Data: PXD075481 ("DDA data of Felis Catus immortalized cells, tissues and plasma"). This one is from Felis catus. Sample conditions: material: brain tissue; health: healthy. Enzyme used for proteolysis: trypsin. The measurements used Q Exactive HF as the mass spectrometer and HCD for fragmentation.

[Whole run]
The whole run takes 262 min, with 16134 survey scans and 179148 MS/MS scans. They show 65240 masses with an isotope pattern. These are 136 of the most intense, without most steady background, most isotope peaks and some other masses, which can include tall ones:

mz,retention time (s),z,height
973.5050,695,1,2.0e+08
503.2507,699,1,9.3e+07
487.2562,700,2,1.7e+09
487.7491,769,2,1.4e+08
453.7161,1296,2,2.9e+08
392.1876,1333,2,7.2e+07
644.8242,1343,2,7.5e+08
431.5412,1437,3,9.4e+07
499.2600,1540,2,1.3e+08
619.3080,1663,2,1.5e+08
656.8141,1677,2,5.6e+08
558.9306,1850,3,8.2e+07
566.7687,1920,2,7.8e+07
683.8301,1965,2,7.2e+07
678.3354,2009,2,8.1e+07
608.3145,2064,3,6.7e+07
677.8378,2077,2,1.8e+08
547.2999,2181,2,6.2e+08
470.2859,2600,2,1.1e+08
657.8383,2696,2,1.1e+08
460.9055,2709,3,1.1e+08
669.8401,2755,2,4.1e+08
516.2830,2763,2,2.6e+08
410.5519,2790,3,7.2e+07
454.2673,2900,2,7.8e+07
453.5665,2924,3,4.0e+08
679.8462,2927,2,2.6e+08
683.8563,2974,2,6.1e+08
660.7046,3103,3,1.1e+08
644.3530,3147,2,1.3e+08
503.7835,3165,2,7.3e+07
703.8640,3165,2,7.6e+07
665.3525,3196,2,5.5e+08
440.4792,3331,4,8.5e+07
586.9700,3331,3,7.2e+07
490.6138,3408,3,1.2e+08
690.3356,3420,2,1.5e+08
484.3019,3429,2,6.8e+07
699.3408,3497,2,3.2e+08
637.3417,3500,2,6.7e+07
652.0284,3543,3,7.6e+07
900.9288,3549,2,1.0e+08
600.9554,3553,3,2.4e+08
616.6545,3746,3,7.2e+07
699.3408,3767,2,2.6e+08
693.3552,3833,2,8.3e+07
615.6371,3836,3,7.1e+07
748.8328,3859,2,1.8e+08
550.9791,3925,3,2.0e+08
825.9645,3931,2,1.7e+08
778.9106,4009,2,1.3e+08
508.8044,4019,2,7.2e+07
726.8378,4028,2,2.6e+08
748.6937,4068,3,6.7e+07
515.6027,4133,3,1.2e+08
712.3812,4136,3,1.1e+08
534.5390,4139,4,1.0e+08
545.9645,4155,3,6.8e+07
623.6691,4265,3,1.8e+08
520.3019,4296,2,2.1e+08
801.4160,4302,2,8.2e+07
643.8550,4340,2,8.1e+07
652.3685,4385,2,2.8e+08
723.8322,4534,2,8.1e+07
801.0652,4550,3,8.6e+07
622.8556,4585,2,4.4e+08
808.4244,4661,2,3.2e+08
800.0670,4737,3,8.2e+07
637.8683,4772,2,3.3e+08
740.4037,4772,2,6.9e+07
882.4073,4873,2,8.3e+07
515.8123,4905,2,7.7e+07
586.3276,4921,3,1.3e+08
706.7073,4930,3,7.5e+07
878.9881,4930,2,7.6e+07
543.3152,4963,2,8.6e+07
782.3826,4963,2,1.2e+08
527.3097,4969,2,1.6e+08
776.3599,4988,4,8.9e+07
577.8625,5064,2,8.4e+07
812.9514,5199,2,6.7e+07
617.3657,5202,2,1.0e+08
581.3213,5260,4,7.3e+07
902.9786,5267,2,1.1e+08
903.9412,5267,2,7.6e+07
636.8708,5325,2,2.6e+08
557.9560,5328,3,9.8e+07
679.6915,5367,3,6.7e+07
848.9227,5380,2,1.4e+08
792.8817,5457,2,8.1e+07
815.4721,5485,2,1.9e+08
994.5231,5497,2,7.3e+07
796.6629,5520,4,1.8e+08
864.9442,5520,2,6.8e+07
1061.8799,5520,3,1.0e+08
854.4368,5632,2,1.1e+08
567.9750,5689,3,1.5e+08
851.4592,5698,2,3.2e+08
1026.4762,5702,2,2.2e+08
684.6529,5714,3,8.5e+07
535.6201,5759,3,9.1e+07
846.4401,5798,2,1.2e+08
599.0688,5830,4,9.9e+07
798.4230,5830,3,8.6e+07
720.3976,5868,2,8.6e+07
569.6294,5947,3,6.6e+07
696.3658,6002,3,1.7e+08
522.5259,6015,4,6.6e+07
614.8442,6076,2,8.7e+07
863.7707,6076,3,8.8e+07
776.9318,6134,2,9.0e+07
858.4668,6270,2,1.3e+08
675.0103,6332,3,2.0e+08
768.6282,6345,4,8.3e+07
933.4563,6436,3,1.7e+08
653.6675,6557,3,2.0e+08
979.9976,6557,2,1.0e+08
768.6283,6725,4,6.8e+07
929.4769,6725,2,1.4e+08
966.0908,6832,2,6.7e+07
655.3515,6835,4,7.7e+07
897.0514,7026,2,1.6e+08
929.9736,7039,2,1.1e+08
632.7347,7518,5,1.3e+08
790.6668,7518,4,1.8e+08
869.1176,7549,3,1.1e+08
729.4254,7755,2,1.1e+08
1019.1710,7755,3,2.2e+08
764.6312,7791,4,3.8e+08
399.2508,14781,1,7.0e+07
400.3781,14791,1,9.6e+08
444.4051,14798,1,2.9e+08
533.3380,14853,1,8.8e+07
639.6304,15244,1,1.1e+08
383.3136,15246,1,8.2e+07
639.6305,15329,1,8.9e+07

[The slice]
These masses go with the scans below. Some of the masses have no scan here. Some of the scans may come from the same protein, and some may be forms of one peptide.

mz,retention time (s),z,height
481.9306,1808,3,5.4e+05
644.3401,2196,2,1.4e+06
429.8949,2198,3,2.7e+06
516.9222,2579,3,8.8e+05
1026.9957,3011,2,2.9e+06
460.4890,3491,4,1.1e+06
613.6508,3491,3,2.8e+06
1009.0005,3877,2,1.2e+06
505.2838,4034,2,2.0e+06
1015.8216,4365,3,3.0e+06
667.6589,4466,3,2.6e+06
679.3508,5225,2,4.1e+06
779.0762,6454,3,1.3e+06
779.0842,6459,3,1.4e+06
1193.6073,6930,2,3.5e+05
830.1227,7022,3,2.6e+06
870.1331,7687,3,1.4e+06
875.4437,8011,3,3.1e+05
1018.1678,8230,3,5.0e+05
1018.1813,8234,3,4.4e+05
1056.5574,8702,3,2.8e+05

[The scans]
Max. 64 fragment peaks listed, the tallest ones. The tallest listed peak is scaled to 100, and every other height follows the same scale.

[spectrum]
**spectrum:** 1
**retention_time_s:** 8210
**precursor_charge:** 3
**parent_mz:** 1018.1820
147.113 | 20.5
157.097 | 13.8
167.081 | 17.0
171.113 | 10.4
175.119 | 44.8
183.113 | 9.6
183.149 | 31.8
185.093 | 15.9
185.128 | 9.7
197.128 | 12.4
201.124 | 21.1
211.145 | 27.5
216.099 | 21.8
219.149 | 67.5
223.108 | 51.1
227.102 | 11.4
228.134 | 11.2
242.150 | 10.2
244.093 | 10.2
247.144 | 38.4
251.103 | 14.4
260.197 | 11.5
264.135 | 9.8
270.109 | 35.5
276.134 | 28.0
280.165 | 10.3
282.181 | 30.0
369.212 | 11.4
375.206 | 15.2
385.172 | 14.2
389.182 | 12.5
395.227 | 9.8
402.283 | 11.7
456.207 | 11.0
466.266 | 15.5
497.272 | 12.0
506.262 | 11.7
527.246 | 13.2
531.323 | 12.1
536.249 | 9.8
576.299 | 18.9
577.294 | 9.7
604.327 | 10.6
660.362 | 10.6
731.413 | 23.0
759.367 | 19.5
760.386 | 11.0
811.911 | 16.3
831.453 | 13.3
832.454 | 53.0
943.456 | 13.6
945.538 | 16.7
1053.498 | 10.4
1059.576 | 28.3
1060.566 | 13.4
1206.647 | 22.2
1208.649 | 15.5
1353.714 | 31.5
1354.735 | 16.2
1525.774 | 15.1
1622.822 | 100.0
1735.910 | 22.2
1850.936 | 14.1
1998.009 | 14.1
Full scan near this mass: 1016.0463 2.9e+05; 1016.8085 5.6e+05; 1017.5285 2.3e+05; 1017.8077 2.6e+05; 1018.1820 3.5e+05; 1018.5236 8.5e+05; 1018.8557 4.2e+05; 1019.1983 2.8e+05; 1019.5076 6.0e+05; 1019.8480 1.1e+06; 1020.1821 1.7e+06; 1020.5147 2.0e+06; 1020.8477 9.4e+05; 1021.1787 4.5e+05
Call: VFQPSPLASQFDLPGDFFNLTAEEVKR
Estimated confidence: 99%
Ion assignments: int. PS-28 157.10 | int. PS-18 167.08 | y1 175.12 | int. PL-28 183.15 | int. PS 185.09 | int. LA 185.13 | int. PL 211.15 | int. SQ 216.10 | a2 219.15 | int. NL 228.13 | b2 247.14 | int. PGD 270.11 | int. FQ 276.13 | int. PLA 282.18 | int. SPLA 369.21 | b3 375.21 | int. PSPL 395.23 | y3 402.28 | int. PSPLA 466.27 | int. PLASQ 497.27 | y4 531.32 | y5 660.36 | y6 731.41 | y14^2 811.91 | y7 832.45 | y8 945.54 | y9 1059.58 | y10 1206.65 | y11 1353.71 | y13 1525.77 | y14 1622.82 | y15 1735.91 | y16 1850.94 | y17 1998.01

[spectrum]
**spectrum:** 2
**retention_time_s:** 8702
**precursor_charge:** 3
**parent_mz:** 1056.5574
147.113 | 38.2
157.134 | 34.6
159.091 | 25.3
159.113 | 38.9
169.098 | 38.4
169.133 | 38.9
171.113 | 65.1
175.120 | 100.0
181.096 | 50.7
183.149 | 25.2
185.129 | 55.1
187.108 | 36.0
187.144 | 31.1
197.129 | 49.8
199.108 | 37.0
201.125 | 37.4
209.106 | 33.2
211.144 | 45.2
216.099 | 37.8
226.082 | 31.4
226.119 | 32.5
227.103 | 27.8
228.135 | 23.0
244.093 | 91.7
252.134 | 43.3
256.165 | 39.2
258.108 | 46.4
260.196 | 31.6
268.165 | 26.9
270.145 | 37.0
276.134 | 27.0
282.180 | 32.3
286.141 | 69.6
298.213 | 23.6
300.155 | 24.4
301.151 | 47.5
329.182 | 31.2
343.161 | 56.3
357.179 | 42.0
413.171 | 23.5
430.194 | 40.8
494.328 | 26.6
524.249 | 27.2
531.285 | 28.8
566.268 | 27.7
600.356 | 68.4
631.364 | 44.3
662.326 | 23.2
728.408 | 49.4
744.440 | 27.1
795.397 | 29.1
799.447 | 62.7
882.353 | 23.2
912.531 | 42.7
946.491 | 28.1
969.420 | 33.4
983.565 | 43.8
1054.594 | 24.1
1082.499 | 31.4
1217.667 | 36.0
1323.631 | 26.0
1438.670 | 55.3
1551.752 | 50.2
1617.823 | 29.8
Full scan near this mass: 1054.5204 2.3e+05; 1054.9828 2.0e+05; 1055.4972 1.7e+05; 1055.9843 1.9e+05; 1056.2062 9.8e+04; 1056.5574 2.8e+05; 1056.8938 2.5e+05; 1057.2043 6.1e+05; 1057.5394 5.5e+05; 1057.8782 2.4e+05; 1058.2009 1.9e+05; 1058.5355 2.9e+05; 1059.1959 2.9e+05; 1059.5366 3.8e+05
Call: ALLPVPDQEGPEEFYVLSEAALAQPQSLR
Estimated confidence: 90%
Ion assignments: a2 157.13 | y1 175.12 | b2 185.13 | int. AAL 256.17 | b3 298.21 | int. QSL 329.18 | int. EGPE 413.17 | b5 494.33 | y5 600.36 | y6 728.41 | y7 799.45 | y8 912.53 | b9-17 946.49 | y9 983.57 | y10 1054.59

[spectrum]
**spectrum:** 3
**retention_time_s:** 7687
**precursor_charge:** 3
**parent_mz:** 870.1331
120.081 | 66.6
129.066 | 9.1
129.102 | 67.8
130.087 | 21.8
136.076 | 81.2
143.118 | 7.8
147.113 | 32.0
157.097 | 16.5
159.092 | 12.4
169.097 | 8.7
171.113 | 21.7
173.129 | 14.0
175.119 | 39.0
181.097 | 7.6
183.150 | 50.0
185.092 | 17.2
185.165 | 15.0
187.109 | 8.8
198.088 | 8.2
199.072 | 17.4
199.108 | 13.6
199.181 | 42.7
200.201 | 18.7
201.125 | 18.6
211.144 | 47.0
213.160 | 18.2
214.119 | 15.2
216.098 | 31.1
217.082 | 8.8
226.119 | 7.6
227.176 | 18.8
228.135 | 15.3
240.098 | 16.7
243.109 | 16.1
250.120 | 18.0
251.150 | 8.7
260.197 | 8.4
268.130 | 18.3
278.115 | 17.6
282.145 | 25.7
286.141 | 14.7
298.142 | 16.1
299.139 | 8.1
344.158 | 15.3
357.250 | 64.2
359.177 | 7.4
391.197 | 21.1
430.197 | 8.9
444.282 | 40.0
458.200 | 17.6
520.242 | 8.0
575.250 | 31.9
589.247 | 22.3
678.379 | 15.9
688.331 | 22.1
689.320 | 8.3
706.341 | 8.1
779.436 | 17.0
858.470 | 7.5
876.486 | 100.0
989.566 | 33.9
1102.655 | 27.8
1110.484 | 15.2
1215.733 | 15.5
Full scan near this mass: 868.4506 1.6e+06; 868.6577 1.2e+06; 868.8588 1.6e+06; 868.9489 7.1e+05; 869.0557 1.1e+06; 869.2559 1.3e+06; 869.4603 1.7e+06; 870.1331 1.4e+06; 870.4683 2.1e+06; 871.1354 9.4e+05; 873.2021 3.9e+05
Call: ESVNYLVSQQNMLLLPTSFSPLK
Estimated confidence: 99%
Ion assignments: imm. F 120.08 | y1-18 129.10 | y1-17 130.09 | imm. Y 136.08 | y1 147.11 | int. SP-28 157.10 | int. SV-18 169.10 | int. PT-28 171.11 | int. PT-18 181.10 | int. LP-28 183.15 | int. SP 185.09 | int. LV-28 185.17 | int. SV 187.11 | int. SQ-18 198.09 | b2-18 199.07 | int. PT 199.11 | int. LL-28 199.18 | int. LP 211.14 | int. LV 213.16 | int. VN 214.12 | int. SQ 216.10 | b2 217.08 | int. LL 227.18 | int. QN 243.11 | int. NY-28 250.12 | y2 260.20 | int. PTS-18 268.13 | int. NY 278.12 | int. PTS 286.14 | b3-18 298.14 | int. SQQ 344.16 | y3 357.25 | int. NML 359.18 | int. NYL 391.20 | b4 430.20 | y4 444.28 | int. SQQN 458.20 | int. PTSFS 520.24 | b5-18 575.25 | y6 678.38 | b6-18 688.33 | b6-17 689.32 | b6 706.34 | y7 779.44 | y8-18 858.47 | y8 876.49 | y9 989.57 | y10 1102.66 | y11 1215.73

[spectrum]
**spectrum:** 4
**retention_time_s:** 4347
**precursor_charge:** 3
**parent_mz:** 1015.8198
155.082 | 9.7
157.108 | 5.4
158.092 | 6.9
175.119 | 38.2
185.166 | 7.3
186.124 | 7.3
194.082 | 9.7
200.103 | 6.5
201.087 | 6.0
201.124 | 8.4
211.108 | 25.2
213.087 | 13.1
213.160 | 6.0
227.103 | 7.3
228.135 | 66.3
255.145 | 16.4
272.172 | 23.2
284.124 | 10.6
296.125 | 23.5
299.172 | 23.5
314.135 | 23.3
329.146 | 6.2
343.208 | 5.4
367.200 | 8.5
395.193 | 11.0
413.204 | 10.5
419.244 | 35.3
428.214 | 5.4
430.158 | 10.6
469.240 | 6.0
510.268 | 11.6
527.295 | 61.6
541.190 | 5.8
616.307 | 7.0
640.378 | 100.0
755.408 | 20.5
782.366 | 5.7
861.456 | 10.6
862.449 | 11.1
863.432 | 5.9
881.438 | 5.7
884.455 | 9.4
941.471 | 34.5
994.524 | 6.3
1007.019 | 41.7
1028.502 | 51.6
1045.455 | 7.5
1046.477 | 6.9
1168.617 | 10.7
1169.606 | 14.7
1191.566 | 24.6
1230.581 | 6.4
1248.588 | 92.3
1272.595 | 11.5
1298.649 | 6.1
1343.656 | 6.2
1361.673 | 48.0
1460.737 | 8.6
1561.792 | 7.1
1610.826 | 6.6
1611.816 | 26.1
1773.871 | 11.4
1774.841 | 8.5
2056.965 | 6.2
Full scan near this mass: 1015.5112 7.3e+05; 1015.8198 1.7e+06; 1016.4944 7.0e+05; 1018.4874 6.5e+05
Call: VQAENDFGKGPEPDTVIGYSGEDLPSAPR
Estimated confidence: 99%
Ion assignments: int. GP 155.08 | y1-18 157.11 | y1-17 158.09 | y1 175.12 | int. VI-28 185.17 | int. GK 186.12 | int. QA 200.10 | int. AE 201.09 | int. TV 201.12 | b2-17 211.11 | int. PD 213.09 | int. VI 213.16 | int. PE 227.10 | b2 228.14 | y2-17 255.15 | y2 272.17 | int. GPE 284.12 | int. PDT-18 296.13 | b3 299.17 | int. PDT 314.14 | int. QAE 329.15 | y3 343.21 | int. PDTV 413.20 | b4 428.21 | int. AEND 430.16 | y5-17 510.27 | y5 527.30 | y6 640.38 | y7 755.41 | y8 884.46 | y9 941.47 | y10 1028.50 | y11 1191.57 | y12-18 1230.58 | y12 1248.59 | b12 1272.60 | y13-18 1343.66 | y13 1361.67 | y14 1460.74 | y15 1561.79 | y17 1773.87

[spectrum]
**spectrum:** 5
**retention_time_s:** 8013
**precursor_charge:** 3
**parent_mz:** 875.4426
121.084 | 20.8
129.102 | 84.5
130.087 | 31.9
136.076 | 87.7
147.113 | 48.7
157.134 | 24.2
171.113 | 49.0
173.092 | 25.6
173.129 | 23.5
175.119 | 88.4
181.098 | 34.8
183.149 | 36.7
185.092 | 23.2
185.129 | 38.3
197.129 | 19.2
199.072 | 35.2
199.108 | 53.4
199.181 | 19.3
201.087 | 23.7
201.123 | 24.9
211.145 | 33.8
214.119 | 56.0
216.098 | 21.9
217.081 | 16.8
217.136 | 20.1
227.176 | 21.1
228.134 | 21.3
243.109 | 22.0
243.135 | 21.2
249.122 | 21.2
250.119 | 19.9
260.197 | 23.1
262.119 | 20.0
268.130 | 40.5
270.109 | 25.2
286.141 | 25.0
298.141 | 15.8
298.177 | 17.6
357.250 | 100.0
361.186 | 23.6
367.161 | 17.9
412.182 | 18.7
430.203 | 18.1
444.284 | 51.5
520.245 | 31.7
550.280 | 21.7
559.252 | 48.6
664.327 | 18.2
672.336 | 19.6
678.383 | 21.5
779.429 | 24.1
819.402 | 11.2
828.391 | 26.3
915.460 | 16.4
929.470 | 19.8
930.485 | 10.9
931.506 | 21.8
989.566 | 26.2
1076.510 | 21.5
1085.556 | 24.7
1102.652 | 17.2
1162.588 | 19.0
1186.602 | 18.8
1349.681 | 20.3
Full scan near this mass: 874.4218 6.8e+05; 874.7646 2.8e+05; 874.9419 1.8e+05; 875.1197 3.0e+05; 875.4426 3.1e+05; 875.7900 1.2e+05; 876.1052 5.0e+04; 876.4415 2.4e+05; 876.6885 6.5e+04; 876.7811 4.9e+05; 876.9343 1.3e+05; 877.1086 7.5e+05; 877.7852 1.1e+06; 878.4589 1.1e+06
Relative to scan 3, this peptide measures about 15.93 Da heavier. Shared peaks include that scan's y1, y2, y3, y4, y6, y7, y9 and y10.
Call: ESVNYLVSQQNM[Oxidation]LLLPTSFSPLK
Estimated confidence: 90%
Ion assignments: y1-18 129.10 | y1-17 130.09 | imm. Y 136.08 | y1 147.11 | b2-18 199.07 | b2 217.08 | y2 260.20 | int. PTS-18 268.13 | int. PTS 286.14 | b3-18 298.14 | int. SPL 298.18 | y3 357.25 | b4-18 412.18 | y4 444.28 | y6 678.38 | y7 779.43 | y9 989.57 | y10 1102.65

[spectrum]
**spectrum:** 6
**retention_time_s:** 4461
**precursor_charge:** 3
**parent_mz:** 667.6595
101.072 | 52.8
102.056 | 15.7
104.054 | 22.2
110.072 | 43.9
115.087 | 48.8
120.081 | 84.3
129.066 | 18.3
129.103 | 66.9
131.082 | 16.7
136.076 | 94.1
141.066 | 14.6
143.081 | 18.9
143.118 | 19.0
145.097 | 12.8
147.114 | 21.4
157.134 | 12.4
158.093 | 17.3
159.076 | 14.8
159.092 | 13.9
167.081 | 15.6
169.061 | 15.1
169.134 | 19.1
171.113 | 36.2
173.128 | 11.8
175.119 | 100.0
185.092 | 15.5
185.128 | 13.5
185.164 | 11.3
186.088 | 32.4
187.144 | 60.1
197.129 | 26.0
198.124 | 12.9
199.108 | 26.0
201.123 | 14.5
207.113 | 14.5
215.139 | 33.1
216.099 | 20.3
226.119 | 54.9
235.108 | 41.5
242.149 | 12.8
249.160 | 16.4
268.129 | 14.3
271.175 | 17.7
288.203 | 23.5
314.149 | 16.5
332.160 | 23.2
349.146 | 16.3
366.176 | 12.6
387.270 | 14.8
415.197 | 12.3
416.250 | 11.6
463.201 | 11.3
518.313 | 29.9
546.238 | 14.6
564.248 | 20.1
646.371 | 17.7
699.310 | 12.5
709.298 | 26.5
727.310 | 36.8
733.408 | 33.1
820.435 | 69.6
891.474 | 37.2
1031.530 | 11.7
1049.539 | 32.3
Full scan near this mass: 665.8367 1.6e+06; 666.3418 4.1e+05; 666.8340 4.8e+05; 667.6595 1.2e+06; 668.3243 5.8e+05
Call: TPSFMYPQGTASSQMVLR
Estimated confidence: 99%
Ion assignments: imm. Q 101.07 | imm. M 104.05 | imm. F 120.08 | int. GT-28 131.08 | imm. Y 136.08 | int. GT-18 141.07 | y1-17 158.09 | int. GT 159.08 | int. PS-18 167.08 | a2 171.11 | y1 175.12 | int. PS 185.09 | int. QG 186.09 | int. PQ-28 198.12 | b2 199.11 | int. SF-28 207.11 | int. SQ 216.10 | int. PQ 226.12 | int. SF 235.11 | b3-18 268.13 | y2-17 271.18 | y2 288.20 | int. PSF-18 314.15 | int. PSF 332.16 | y3 387.27 | b4-18 415.20 | int. PSFM 463.20 | y4 518.31 | b5-18 546.24 | b5 564.25 | y5 646.37 | b6-18 709.30 | b6 727.31 | y6 733.41 | y7 820.44 | y8 891.47 | y10-18 1031.53 | y10 1049.54

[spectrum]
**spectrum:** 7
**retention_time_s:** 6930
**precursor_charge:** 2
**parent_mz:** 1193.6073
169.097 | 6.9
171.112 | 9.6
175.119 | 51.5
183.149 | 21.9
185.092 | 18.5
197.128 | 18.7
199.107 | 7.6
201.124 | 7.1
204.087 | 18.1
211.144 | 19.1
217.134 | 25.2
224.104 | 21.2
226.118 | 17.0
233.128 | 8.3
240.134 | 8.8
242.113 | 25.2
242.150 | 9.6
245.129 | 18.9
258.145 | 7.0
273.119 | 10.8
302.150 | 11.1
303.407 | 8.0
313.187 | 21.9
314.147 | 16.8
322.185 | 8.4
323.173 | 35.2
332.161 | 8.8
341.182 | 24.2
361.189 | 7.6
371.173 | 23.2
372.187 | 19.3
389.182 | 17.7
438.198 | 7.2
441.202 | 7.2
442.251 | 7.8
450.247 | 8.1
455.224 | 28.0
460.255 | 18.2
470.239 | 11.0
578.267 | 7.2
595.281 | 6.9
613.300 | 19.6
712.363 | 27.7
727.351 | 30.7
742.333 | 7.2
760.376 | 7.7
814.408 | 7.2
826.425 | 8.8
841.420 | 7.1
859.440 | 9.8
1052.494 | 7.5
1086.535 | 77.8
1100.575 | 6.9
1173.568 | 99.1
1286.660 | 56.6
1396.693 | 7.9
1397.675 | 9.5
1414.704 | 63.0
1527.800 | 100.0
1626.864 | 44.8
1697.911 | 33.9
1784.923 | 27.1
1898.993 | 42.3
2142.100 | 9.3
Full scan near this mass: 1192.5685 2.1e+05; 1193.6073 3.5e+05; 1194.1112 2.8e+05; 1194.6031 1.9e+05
Call: FPGSVNSAVLQLSPYVNYQFR
Estimated confidence: 99%
Ion assignments: int. AV 171.11 | y1 175.12 | int. SP 185.09 | int. LS 201.12 | a2 217.13 | int. PGS-18 224.10 | int. SAV-18 240.13 | int. PGS 242.11 | int. LQ 242.15 | b2 245.13 | int. SAV 258.15 | int. NSA 273.12 | b3 302.15 | y2 322.19 | int. PGSV 341.18 | a4 361.19 | b4-18 371.17 | int. VNSA 372.19 | b4 389.18 | y3 450.25 | int. PGSVN 455.22 | b5-18 470.24 | y4 613.30 | y5 727.35 | b8 760.38 | y6 826.43 | b9-18 841.42 | b9 859.44 | y8 1086.54 | b11 1100.58 | y9 1173.57 | y10 1286.66 | y11-18 1396.69 | y11-17 1397.68 | y11 1414.70 | y12 1527.80 | y13 1626.86 | y14 1697.91 | y15 1784.92 | y16 1898.99 | y19 2142.10

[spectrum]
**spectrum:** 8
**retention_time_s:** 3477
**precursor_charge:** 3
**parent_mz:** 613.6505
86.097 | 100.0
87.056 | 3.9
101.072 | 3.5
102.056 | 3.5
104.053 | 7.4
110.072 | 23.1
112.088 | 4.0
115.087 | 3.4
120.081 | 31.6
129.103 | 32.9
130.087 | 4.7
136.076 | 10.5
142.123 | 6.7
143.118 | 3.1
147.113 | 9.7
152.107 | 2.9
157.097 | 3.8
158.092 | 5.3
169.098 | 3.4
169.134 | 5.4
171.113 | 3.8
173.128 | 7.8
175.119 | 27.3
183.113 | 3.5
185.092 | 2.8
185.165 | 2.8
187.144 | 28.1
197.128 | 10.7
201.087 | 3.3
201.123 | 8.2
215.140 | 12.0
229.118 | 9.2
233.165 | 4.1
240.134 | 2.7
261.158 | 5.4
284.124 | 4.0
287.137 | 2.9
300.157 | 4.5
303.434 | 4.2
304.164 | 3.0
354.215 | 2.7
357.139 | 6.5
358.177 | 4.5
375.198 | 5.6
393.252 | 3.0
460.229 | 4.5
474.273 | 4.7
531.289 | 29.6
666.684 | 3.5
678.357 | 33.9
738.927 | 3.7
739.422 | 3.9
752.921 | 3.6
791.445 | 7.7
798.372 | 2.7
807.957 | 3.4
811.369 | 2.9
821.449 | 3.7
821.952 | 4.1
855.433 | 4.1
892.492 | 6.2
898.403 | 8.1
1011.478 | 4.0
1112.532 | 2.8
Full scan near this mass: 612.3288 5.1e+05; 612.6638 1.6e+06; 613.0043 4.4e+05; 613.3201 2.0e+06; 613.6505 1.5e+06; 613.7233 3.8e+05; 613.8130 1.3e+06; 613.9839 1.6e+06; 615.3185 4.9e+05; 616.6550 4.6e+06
Call: MKKEDDSLTIFGVAER
Estimated confidence: 98%
Ion assignments: imm. L/I 86.10 | imm. E 102.06 | imm. M 104.05 | imm. R-17 112.09 | imm. F 120.08 | int. GV-28 129.10 | int. VA-28 143.12 | int. GV 157.10 | y1-17 158.09 | int. VA 171.11 | int. SL-28 173.13 | y1 175.12 | int. SL-18 183.11 | int. AE 201.09 | int. SL 201.12 | int. IF-28 233.17 | int. IF 261.16 | y2-17 287.14 | int. VAE 300.16 | y2 304.16 | y3-17 358.18 | y3 375.20 | y4 474.27 | y5 531.29 | y6 678.36 | y7 791.45 | y8 892.49
Likely co-fragmented peptide: LTLSC[Carbamidomethyl]EEFVK/2 at m/z 613.32, with y1 147.11 | b2 215.14 | y3 393.25 | y6 811.37 | y7 898.40 | y8 1011.48 | y9 1112.53

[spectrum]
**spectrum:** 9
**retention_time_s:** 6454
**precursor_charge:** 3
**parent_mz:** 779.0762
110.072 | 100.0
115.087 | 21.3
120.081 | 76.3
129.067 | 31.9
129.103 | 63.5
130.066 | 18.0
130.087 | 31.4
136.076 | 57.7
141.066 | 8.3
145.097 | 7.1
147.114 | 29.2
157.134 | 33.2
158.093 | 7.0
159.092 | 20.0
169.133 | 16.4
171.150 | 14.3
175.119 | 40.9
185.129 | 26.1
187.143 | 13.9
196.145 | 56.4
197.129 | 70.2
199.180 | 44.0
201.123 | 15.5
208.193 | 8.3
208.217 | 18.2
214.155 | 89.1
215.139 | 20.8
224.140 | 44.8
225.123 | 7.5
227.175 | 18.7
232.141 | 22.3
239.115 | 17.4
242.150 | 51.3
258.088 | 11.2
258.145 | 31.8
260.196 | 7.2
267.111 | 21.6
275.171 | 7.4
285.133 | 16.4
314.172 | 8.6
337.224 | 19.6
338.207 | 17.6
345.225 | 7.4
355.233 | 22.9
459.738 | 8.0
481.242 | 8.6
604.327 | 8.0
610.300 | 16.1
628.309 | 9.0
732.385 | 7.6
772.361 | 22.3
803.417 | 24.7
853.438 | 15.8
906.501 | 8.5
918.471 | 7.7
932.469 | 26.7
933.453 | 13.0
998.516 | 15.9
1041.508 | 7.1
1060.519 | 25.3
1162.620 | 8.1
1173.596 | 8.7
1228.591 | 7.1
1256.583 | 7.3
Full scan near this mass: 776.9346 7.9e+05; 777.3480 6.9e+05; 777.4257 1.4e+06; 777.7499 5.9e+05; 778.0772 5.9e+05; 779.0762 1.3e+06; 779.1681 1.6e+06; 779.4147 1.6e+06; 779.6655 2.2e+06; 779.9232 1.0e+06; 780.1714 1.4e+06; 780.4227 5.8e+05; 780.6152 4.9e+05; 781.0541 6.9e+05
Call: IAEITHLQQQLQEAQQMLGR
Estimated confidence: 99%
Ion assignments: imm. H 110.07 | a2 157.13 | y1-17 158.09 | y1 175.12 | b2 185.13 | y2 232.14 | b3 314.17 | y3 345.23 | int. EITH 481.24 | y5 604.33 | y6 732.39 | y7 803.42 | b8 906.50 | y8 932.47 | y9 1060.52 | b10 1162.62 | y10 1173.60

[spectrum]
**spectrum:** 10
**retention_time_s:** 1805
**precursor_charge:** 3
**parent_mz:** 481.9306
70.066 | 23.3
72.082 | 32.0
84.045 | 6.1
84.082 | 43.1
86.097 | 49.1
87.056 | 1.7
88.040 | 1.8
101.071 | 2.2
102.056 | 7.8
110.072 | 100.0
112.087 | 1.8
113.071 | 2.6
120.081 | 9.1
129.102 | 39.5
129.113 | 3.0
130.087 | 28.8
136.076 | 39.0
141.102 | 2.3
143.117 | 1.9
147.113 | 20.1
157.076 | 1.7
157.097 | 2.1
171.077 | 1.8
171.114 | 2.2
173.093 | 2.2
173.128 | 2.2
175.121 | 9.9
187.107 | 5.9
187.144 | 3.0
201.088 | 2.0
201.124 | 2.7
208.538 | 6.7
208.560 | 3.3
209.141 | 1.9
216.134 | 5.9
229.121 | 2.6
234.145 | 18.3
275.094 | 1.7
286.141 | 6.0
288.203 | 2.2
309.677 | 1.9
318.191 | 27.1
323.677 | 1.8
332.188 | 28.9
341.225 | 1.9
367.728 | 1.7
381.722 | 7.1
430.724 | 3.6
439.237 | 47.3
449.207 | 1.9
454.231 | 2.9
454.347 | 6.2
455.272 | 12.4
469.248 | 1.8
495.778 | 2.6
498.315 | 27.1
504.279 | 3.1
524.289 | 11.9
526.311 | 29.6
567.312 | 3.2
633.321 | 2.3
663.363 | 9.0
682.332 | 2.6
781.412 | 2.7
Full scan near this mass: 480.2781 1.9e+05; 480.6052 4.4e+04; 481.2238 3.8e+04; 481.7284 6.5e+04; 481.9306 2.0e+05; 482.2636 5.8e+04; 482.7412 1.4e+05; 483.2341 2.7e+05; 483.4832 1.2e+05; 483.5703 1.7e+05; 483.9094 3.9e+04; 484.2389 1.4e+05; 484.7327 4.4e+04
Call: RALNAHVDLGYSK
Estimated confidence: 99%
Ion assignments: imm. V 72.08 | imm. K-17 84.08 | imm. L/I 86.10 | imm. N 87.06 | imm. D 88.04 | imm. H 110.07 | imm. R-17 112.09 | y1-18 129.10 | a1 129.11 | y1-17 130.09 | imm. Y 136.08 | int. LG-28 143.12 | y1 147.11 | int. LG 171.11 | y2-18 216.13 | y2 234.15 | int. DLG 286.14 | b6-17^2 323.68 | b6^2 332.19 | b3 341.23 | b7^2 381.72 | b8-17^2 430.72 | b8^2 439.24 | int. DLGY 449.21 | y4 454.23 | b4 455.27 | b9^2 495.78 | a5 498.32 | b10^2 524.29 | b5 526.31 | y5 567.31 | b6 663.36 | y7 781.41

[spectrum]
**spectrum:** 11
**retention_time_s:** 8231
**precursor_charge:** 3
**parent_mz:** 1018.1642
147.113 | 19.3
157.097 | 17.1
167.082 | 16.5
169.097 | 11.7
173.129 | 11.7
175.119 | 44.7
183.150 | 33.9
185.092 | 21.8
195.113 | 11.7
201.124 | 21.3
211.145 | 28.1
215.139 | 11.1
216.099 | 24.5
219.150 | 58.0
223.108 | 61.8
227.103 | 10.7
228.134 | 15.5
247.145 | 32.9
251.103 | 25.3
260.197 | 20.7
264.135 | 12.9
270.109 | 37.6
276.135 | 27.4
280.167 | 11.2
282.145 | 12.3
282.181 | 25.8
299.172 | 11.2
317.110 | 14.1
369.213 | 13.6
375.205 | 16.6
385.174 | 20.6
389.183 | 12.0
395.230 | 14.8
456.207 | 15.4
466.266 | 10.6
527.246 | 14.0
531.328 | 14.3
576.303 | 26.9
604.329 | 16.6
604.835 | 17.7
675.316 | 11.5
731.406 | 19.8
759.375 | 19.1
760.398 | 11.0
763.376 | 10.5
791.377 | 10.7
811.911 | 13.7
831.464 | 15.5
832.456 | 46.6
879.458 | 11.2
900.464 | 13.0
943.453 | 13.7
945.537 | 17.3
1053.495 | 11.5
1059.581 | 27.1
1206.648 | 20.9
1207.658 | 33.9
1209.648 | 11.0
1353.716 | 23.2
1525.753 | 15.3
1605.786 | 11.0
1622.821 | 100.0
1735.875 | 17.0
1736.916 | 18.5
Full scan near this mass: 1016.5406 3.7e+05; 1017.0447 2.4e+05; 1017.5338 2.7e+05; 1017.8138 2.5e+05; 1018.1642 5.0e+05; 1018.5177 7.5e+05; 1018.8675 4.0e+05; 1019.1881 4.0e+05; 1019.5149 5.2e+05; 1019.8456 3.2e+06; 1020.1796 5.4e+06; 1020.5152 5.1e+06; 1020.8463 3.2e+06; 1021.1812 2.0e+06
Same precursor as scan 1 and at about the same time. Recurring here: that scan's y7, y8, y9, y10, y11, y13, y14 and y14^2.
Call: VFQPSPLASQFDLPGDFFNLTAEEVKR
Estimated confidence: 90%
Ion assignments: y1 175.12 | a2 219.15 | b2 247.15 | int. PSP-18 264.14 | int. PGD 270.11 | int. PSP 282.15 | int. PLA 282.18 | int. SPLA 369.21 | b3 375.21 | int. PSPL 395.23 | int. PSPLA 466.27 | y4 531.33 | y6 731.41 | y13^2 763.38 | y14^2 811.91 | y7 832.46 | y8 945.54 | y9 1059.58 | y10 1206.65 | y11 1353.72 | y13 1525.75 | y14-17 1605.79 | y14 1622.82

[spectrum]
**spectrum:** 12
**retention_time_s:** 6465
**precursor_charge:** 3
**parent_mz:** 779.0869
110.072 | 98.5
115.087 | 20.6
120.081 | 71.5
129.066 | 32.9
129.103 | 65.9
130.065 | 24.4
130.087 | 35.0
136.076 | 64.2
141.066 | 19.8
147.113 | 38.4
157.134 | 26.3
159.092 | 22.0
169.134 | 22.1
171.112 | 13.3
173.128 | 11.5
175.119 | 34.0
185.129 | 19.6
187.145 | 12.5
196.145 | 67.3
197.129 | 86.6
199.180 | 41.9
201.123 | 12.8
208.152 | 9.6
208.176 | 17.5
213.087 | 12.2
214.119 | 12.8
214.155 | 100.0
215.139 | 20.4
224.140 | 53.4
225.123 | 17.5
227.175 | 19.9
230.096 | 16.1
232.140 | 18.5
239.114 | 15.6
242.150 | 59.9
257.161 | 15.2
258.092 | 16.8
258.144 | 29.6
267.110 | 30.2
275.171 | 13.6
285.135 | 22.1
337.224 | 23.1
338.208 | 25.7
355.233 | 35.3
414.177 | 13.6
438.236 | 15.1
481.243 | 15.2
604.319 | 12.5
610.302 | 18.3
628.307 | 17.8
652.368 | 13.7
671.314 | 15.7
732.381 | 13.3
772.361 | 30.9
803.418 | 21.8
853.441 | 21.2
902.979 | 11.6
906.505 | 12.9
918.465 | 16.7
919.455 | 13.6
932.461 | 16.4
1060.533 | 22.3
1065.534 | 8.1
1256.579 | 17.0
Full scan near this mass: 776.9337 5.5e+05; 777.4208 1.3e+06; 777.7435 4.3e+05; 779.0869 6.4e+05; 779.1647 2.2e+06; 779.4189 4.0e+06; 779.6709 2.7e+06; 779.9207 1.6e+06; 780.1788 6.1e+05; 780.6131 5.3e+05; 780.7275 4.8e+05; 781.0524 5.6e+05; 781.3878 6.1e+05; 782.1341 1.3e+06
Same precursor as scan 9 and at about the same time. Recurring here: that scan's b2, b8, y1, y2, y5, y6, y7 and y8.
Call: IAEITHLQQQLQEAQQMLGR
Estimated confidence: 90%
Ion assignments: imm. H 110.07 | a2 157.13 | y1 175.12 | b2 185.13 | y2 232.14 | y5 604.32 | y6 732.38 | y7 803.42 | b8 906.51 | y8 932.46
Likely co-fragmented peptide: QLLLTADDRVNPC[Carbamidomethyl]IGGVILFHETLYQK/4 at m/z 779.17, with y1 147.11 | b2 242.15 | y2 275.17 | b3 355.23 | y3 438.24 | y5 652.37 | y7 918.47 | y8 1065.53

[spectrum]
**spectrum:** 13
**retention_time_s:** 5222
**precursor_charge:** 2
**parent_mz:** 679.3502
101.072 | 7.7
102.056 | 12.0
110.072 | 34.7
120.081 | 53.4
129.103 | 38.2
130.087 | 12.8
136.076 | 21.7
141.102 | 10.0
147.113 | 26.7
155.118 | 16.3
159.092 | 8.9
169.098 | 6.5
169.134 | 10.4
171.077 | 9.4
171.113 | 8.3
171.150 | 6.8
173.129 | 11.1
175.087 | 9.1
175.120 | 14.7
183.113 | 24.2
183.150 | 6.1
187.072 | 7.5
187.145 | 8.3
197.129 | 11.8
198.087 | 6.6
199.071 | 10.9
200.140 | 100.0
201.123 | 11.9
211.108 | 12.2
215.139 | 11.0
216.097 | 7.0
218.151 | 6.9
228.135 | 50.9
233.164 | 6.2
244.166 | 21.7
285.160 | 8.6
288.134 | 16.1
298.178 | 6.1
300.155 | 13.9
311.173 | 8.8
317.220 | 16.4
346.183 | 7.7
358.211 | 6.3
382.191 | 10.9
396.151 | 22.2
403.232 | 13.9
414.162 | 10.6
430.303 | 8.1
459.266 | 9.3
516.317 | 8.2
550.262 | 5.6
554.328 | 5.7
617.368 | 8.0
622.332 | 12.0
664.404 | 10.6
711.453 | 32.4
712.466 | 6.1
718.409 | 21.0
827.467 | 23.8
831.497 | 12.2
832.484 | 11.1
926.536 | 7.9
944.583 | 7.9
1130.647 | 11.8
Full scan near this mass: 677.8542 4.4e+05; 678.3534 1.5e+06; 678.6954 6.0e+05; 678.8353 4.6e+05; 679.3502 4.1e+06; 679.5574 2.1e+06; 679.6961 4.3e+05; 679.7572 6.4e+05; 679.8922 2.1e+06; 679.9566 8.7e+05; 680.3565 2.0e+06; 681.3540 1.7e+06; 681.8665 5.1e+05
Call: ESNTVYSFLGLK
Estimated confidence: 99%
Ion assignments: a1 102.06 | imm. F 120.08 | y1-18 129.10 | y1-17 130.09 | imm. Y 136.08 | y1 147.11 | b2-18 199.07 | y3 317.22 | b4-18 414.16 | y4 430.30 | y6 664.40 | y7 827.47 | y8 926.54
Likely co-fragmented peptide: NLGELITTLNAAK/2 at m/z 679.39, with y2 218.15 | b2 228.14 | y4 403.23 | y5 516.32 | y7 718.41 | y8 831.50 | y9 944.58 | y11 1130.65

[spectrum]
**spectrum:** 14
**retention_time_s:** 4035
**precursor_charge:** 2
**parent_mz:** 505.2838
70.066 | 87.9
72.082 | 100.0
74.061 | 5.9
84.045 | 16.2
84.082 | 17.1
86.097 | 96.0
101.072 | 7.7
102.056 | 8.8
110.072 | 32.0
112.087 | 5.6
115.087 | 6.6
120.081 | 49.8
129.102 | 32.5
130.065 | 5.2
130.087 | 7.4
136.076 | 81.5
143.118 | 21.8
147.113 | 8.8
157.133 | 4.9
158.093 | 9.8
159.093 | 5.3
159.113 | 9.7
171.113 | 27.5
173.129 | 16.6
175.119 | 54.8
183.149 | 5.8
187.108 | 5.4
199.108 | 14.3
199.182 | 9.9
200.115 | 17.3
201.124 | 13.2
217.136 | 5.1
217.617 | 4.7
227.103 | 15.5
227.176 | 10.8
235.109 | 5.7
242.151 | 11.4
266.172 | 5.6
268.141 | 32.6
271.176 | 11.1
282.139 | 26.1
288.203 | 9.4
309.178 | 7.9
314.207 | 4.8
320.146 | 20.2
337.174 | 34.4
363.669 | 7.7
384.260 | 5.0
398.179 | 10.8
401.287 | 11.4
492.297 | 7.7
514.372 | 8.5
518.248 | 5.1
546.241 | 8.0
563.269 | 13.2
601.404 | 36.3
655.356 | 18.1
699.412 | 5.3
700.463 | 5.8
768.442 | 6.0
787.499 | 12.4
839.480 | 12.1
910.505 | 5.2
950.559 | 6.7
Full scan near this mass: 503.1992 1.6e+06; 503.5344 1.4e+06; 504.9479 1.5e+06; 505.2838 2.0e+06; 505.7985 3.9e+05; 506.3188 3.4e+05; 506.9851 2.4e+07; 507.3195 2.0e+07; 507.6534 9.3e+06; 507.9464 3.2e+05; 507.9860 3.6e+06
Call: VAALYAFVR
Estimated confidence: 90%
Ion assignments: imm. V 72.08 | imm. L/I 86.10 | imm. R-17 112.09 | imm. F 120.08 | imm. Y 136.08 | a2 143.12 | y1-17 158.09 | b2 171.11 | y1 175.12 | int. YA 235.11 | b3 242.15 | y4 492.30 | y5 655.36 | y6 768.44 | y7 839.48

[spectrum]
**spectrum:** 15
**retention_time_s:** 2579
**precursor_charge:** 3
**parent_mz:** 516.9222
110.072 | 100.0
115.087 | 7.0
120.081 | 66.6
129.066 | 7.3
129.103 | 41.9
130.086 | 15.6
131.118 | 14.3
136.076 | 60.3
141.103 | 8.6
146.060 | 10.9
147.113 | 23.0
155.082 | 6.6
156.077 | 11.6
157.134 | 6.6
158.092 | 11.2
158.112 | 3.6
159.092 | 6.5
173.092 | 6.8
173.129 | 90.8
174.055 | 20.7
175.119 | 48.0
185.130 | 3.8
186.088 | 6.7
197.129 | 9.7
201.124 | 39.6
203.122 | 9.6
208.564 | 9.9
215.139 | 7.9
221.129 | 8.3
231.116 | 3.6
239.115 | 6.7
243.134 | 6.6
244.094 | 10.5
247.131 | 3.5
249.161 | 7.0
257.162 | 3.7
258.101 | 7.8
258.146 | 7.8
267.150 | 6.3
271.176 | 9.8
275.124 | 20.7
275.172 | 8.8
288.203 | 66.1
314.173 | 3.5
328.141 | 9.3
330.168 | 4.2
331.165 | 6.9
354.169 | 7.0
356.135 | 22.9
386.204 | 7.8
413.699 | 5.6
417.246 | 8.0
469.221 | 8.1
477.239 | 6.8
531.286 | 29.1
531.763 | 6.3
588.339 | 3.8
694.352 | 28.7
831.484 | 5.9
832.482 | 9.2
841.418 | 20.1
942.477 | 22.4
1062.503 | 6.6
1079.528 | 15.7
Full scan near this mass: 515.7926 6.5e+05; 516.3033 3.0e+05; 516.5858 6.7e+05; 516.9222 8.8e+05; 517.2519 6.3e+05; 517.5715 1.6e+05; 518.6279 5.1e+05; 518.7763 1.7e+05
Call: no reliable match

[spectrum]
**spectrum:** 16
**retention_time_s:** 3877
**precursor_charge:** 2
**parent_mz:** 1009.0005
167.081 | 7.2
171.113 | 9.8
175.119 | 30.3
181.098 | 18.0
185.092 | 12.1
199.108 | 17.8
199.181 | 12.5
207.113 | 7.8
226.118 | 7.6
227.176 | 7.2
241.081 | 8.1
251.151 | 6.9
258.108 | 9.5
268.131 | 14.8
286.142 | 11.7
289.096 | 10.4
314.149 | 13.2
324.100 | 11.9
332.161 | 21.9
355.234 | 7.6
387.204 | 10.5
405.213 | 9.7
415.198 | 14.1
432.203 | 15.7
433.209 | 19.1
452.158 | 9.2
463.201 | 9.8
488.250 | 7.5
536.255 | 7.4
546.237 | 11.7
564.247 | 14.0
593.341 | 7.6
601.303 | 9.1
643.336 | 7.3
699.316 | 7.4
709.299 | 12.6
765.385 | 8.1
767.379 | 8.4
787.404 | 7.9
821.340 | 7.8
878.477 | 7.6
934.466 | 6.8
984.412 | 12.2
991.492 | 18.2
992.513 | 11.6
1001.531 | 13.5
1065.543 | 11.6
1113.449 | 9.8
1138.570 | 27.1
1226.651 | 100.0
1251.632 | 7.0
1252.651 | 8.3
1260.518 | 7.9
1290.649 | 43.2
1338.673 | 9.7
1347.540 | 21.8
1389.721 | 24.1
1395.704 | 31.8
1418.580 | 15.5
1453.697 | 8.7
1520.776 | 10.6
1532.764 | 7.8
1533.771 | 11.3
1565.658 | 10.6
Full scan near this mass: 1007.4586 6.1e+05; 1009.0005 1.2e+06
Relative to scan 6, this peptide measures about 16.03 Da heavier. Shared peaks include scan 6's b2, b5 and y1.
Call: TPSFMYPQGTASSQM[Oxidation]VLR
Estimated confidence: 90%
Ion assignments: a2 171.11 | y1 175.12 | b2-18 181.10 | b2 199.11 | b3-18 268.13 | b3 286.14 | int. PSF-18 314.15 | int. PSF 332.16 | a4 405.21 | b4-18 415.20 | b4 433.21 | int. PSFM 463.20 | a5 536.26 | b5-18 546.24 | b5 564.25 | b6-18 709.30 | y9-17 991.49 | y10 1065.54 | y12-64 1226.65 | y12 1290.65 | y13-64 1389.72 | y13 1453.70

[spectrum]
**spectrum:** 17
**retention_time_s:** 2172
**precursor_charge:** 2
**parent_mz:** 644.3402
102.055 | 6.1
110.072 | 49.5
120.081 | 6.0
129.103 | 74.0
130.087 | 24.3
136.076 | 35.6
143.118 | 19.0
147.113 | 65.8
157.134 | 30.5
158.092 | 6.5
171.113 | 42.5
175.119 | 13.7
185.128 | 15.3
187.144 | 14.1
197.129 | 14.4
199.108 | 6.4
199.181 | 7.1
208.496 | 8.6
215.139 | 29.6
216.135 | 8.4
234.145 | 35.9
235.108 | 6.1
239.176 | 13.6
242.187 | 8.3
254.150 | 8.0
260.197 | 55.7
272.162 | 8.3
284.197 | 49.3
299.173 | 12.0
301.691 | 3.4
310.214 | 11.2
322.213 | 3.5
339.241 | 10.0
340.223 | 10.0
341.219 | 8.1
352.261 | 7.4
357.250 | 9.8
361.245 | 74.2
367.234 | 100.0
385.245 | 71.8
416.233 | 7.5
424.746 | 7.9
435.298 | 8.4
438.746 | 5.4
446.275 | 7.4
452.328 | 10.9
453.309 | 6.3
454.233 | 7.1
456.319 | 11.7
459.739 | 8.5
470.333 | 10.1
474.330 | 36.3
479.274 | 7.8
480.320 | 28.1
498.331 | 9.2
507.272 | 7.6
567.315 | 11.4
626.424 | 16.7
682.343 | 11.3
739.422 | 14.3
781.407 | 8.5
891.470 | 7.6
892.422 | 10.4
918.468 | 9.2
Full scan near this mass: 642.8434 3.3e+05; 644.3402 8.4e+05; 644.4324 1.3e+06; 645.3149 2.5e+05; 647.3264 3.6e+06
Compared with scan 10, the neutral mass is about 156.10 Da lighter. Shared peaks include scan 10's y1, y2, y4, y5 and y7. Moved by the same mass: that scan's b4 to 299.17 (b3 here), b6 to 507.27 (b5 here).
Call: ALNAHVDLGYSK
Estimated confidence: 99%
Ion assignments: imm. H 110.07 | y1-18 129.10 | y1-17 130.09 | imm. Y 136.08 | y1 147.11 | a2 157.13 | b2 185.13 | y2-18 216.14 | y2 234.15 | b3 299.17 | y4 454.23 | y8^2 459.74 | a5 479.27 | b5 507.27 | y5 567.32 | y6 682.34 | y7 781.41 | b9 891.47 | y8 918.47

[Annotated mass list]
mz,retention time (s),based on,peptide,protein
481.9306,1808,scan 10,RALNAHVDLGYSK,NIPSNAP3B
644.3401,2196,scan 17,ALNAHVDLGYSK,NIPSNAP3B
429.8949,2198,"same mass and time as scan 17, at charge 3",ALNAHVDLGYSK,NIPSNAP3B
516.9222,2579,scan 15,unlabelled,-
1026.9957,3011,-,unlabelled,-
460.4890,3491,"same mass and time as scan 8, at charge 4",MKKEDDSLTIFGVAER,NFASC
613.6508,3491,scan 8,MKKEDDSLTIFGVAER,NFASC
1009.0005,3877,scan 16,TPSFMYPQGTASSQM[Oxidation]VLR,NFASC
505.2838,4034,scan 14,VAALYAFVR,UBXN6
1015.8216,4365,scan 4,VQAENDFGKGPEPDTVIGYSGEDLPSAPR,NFASC
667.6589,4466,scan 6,TPSFMYPQGTASSQMVLR,NFASC
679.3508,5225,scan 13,ESNTVYSFLGLK,SH3BGRL2
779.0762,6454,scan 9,IAEITHLQQQLQEAQQMLGR,ITSN1
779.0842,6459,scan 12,IAEITHLQQQLQEAQQMLGR,ITSN1
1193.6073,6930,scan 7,FPGSVNSAVLQLSPYVNYQFR,NFASC
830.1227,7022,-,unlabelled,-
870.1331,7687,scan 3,ESVNYLVSQQNMLLLPTSFSPLK,NIPSNAP3B
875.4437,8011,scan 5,ESVNYLVSQQNM[Oxidation]LLLPTSFSPLK,NIPSNAP3B
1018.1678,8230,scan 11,VFQPSPLASQFDLPGDFFNLTAEEVKR,UBXN6
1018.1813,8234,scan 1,VFQPSPLASQFDLPGDFFNLTAEEVKR,UBXN6
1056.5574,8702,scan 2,ALLPVPDQEGPEEFYVLSEAALAQPQSLR,UBXN6

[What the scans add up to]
- Scans 1, 2, 11 and 14: 3 peptides of UBX domain-containing protein (UBXN6, A0ABI8AR73). These scans cover residues 226-254, 276-302 and 359-367 of its 442 residues.
- Scans 3, 5, 10 and 17: 3 peptides of NIPSNAP domain-containing protein (NIPSNAP3B, A0ABI7WQD2). These scans cover residues 166-178 and 224-246 of its 246 residues.
- Scans 4, 6, 7, 8 and 16: 4 peptides of Neurofascin (NFASC, A0ABI7YDU5). These scans cover residues 445-462, 772-787, 883-903 and 1003-1031 of its 1444 residues.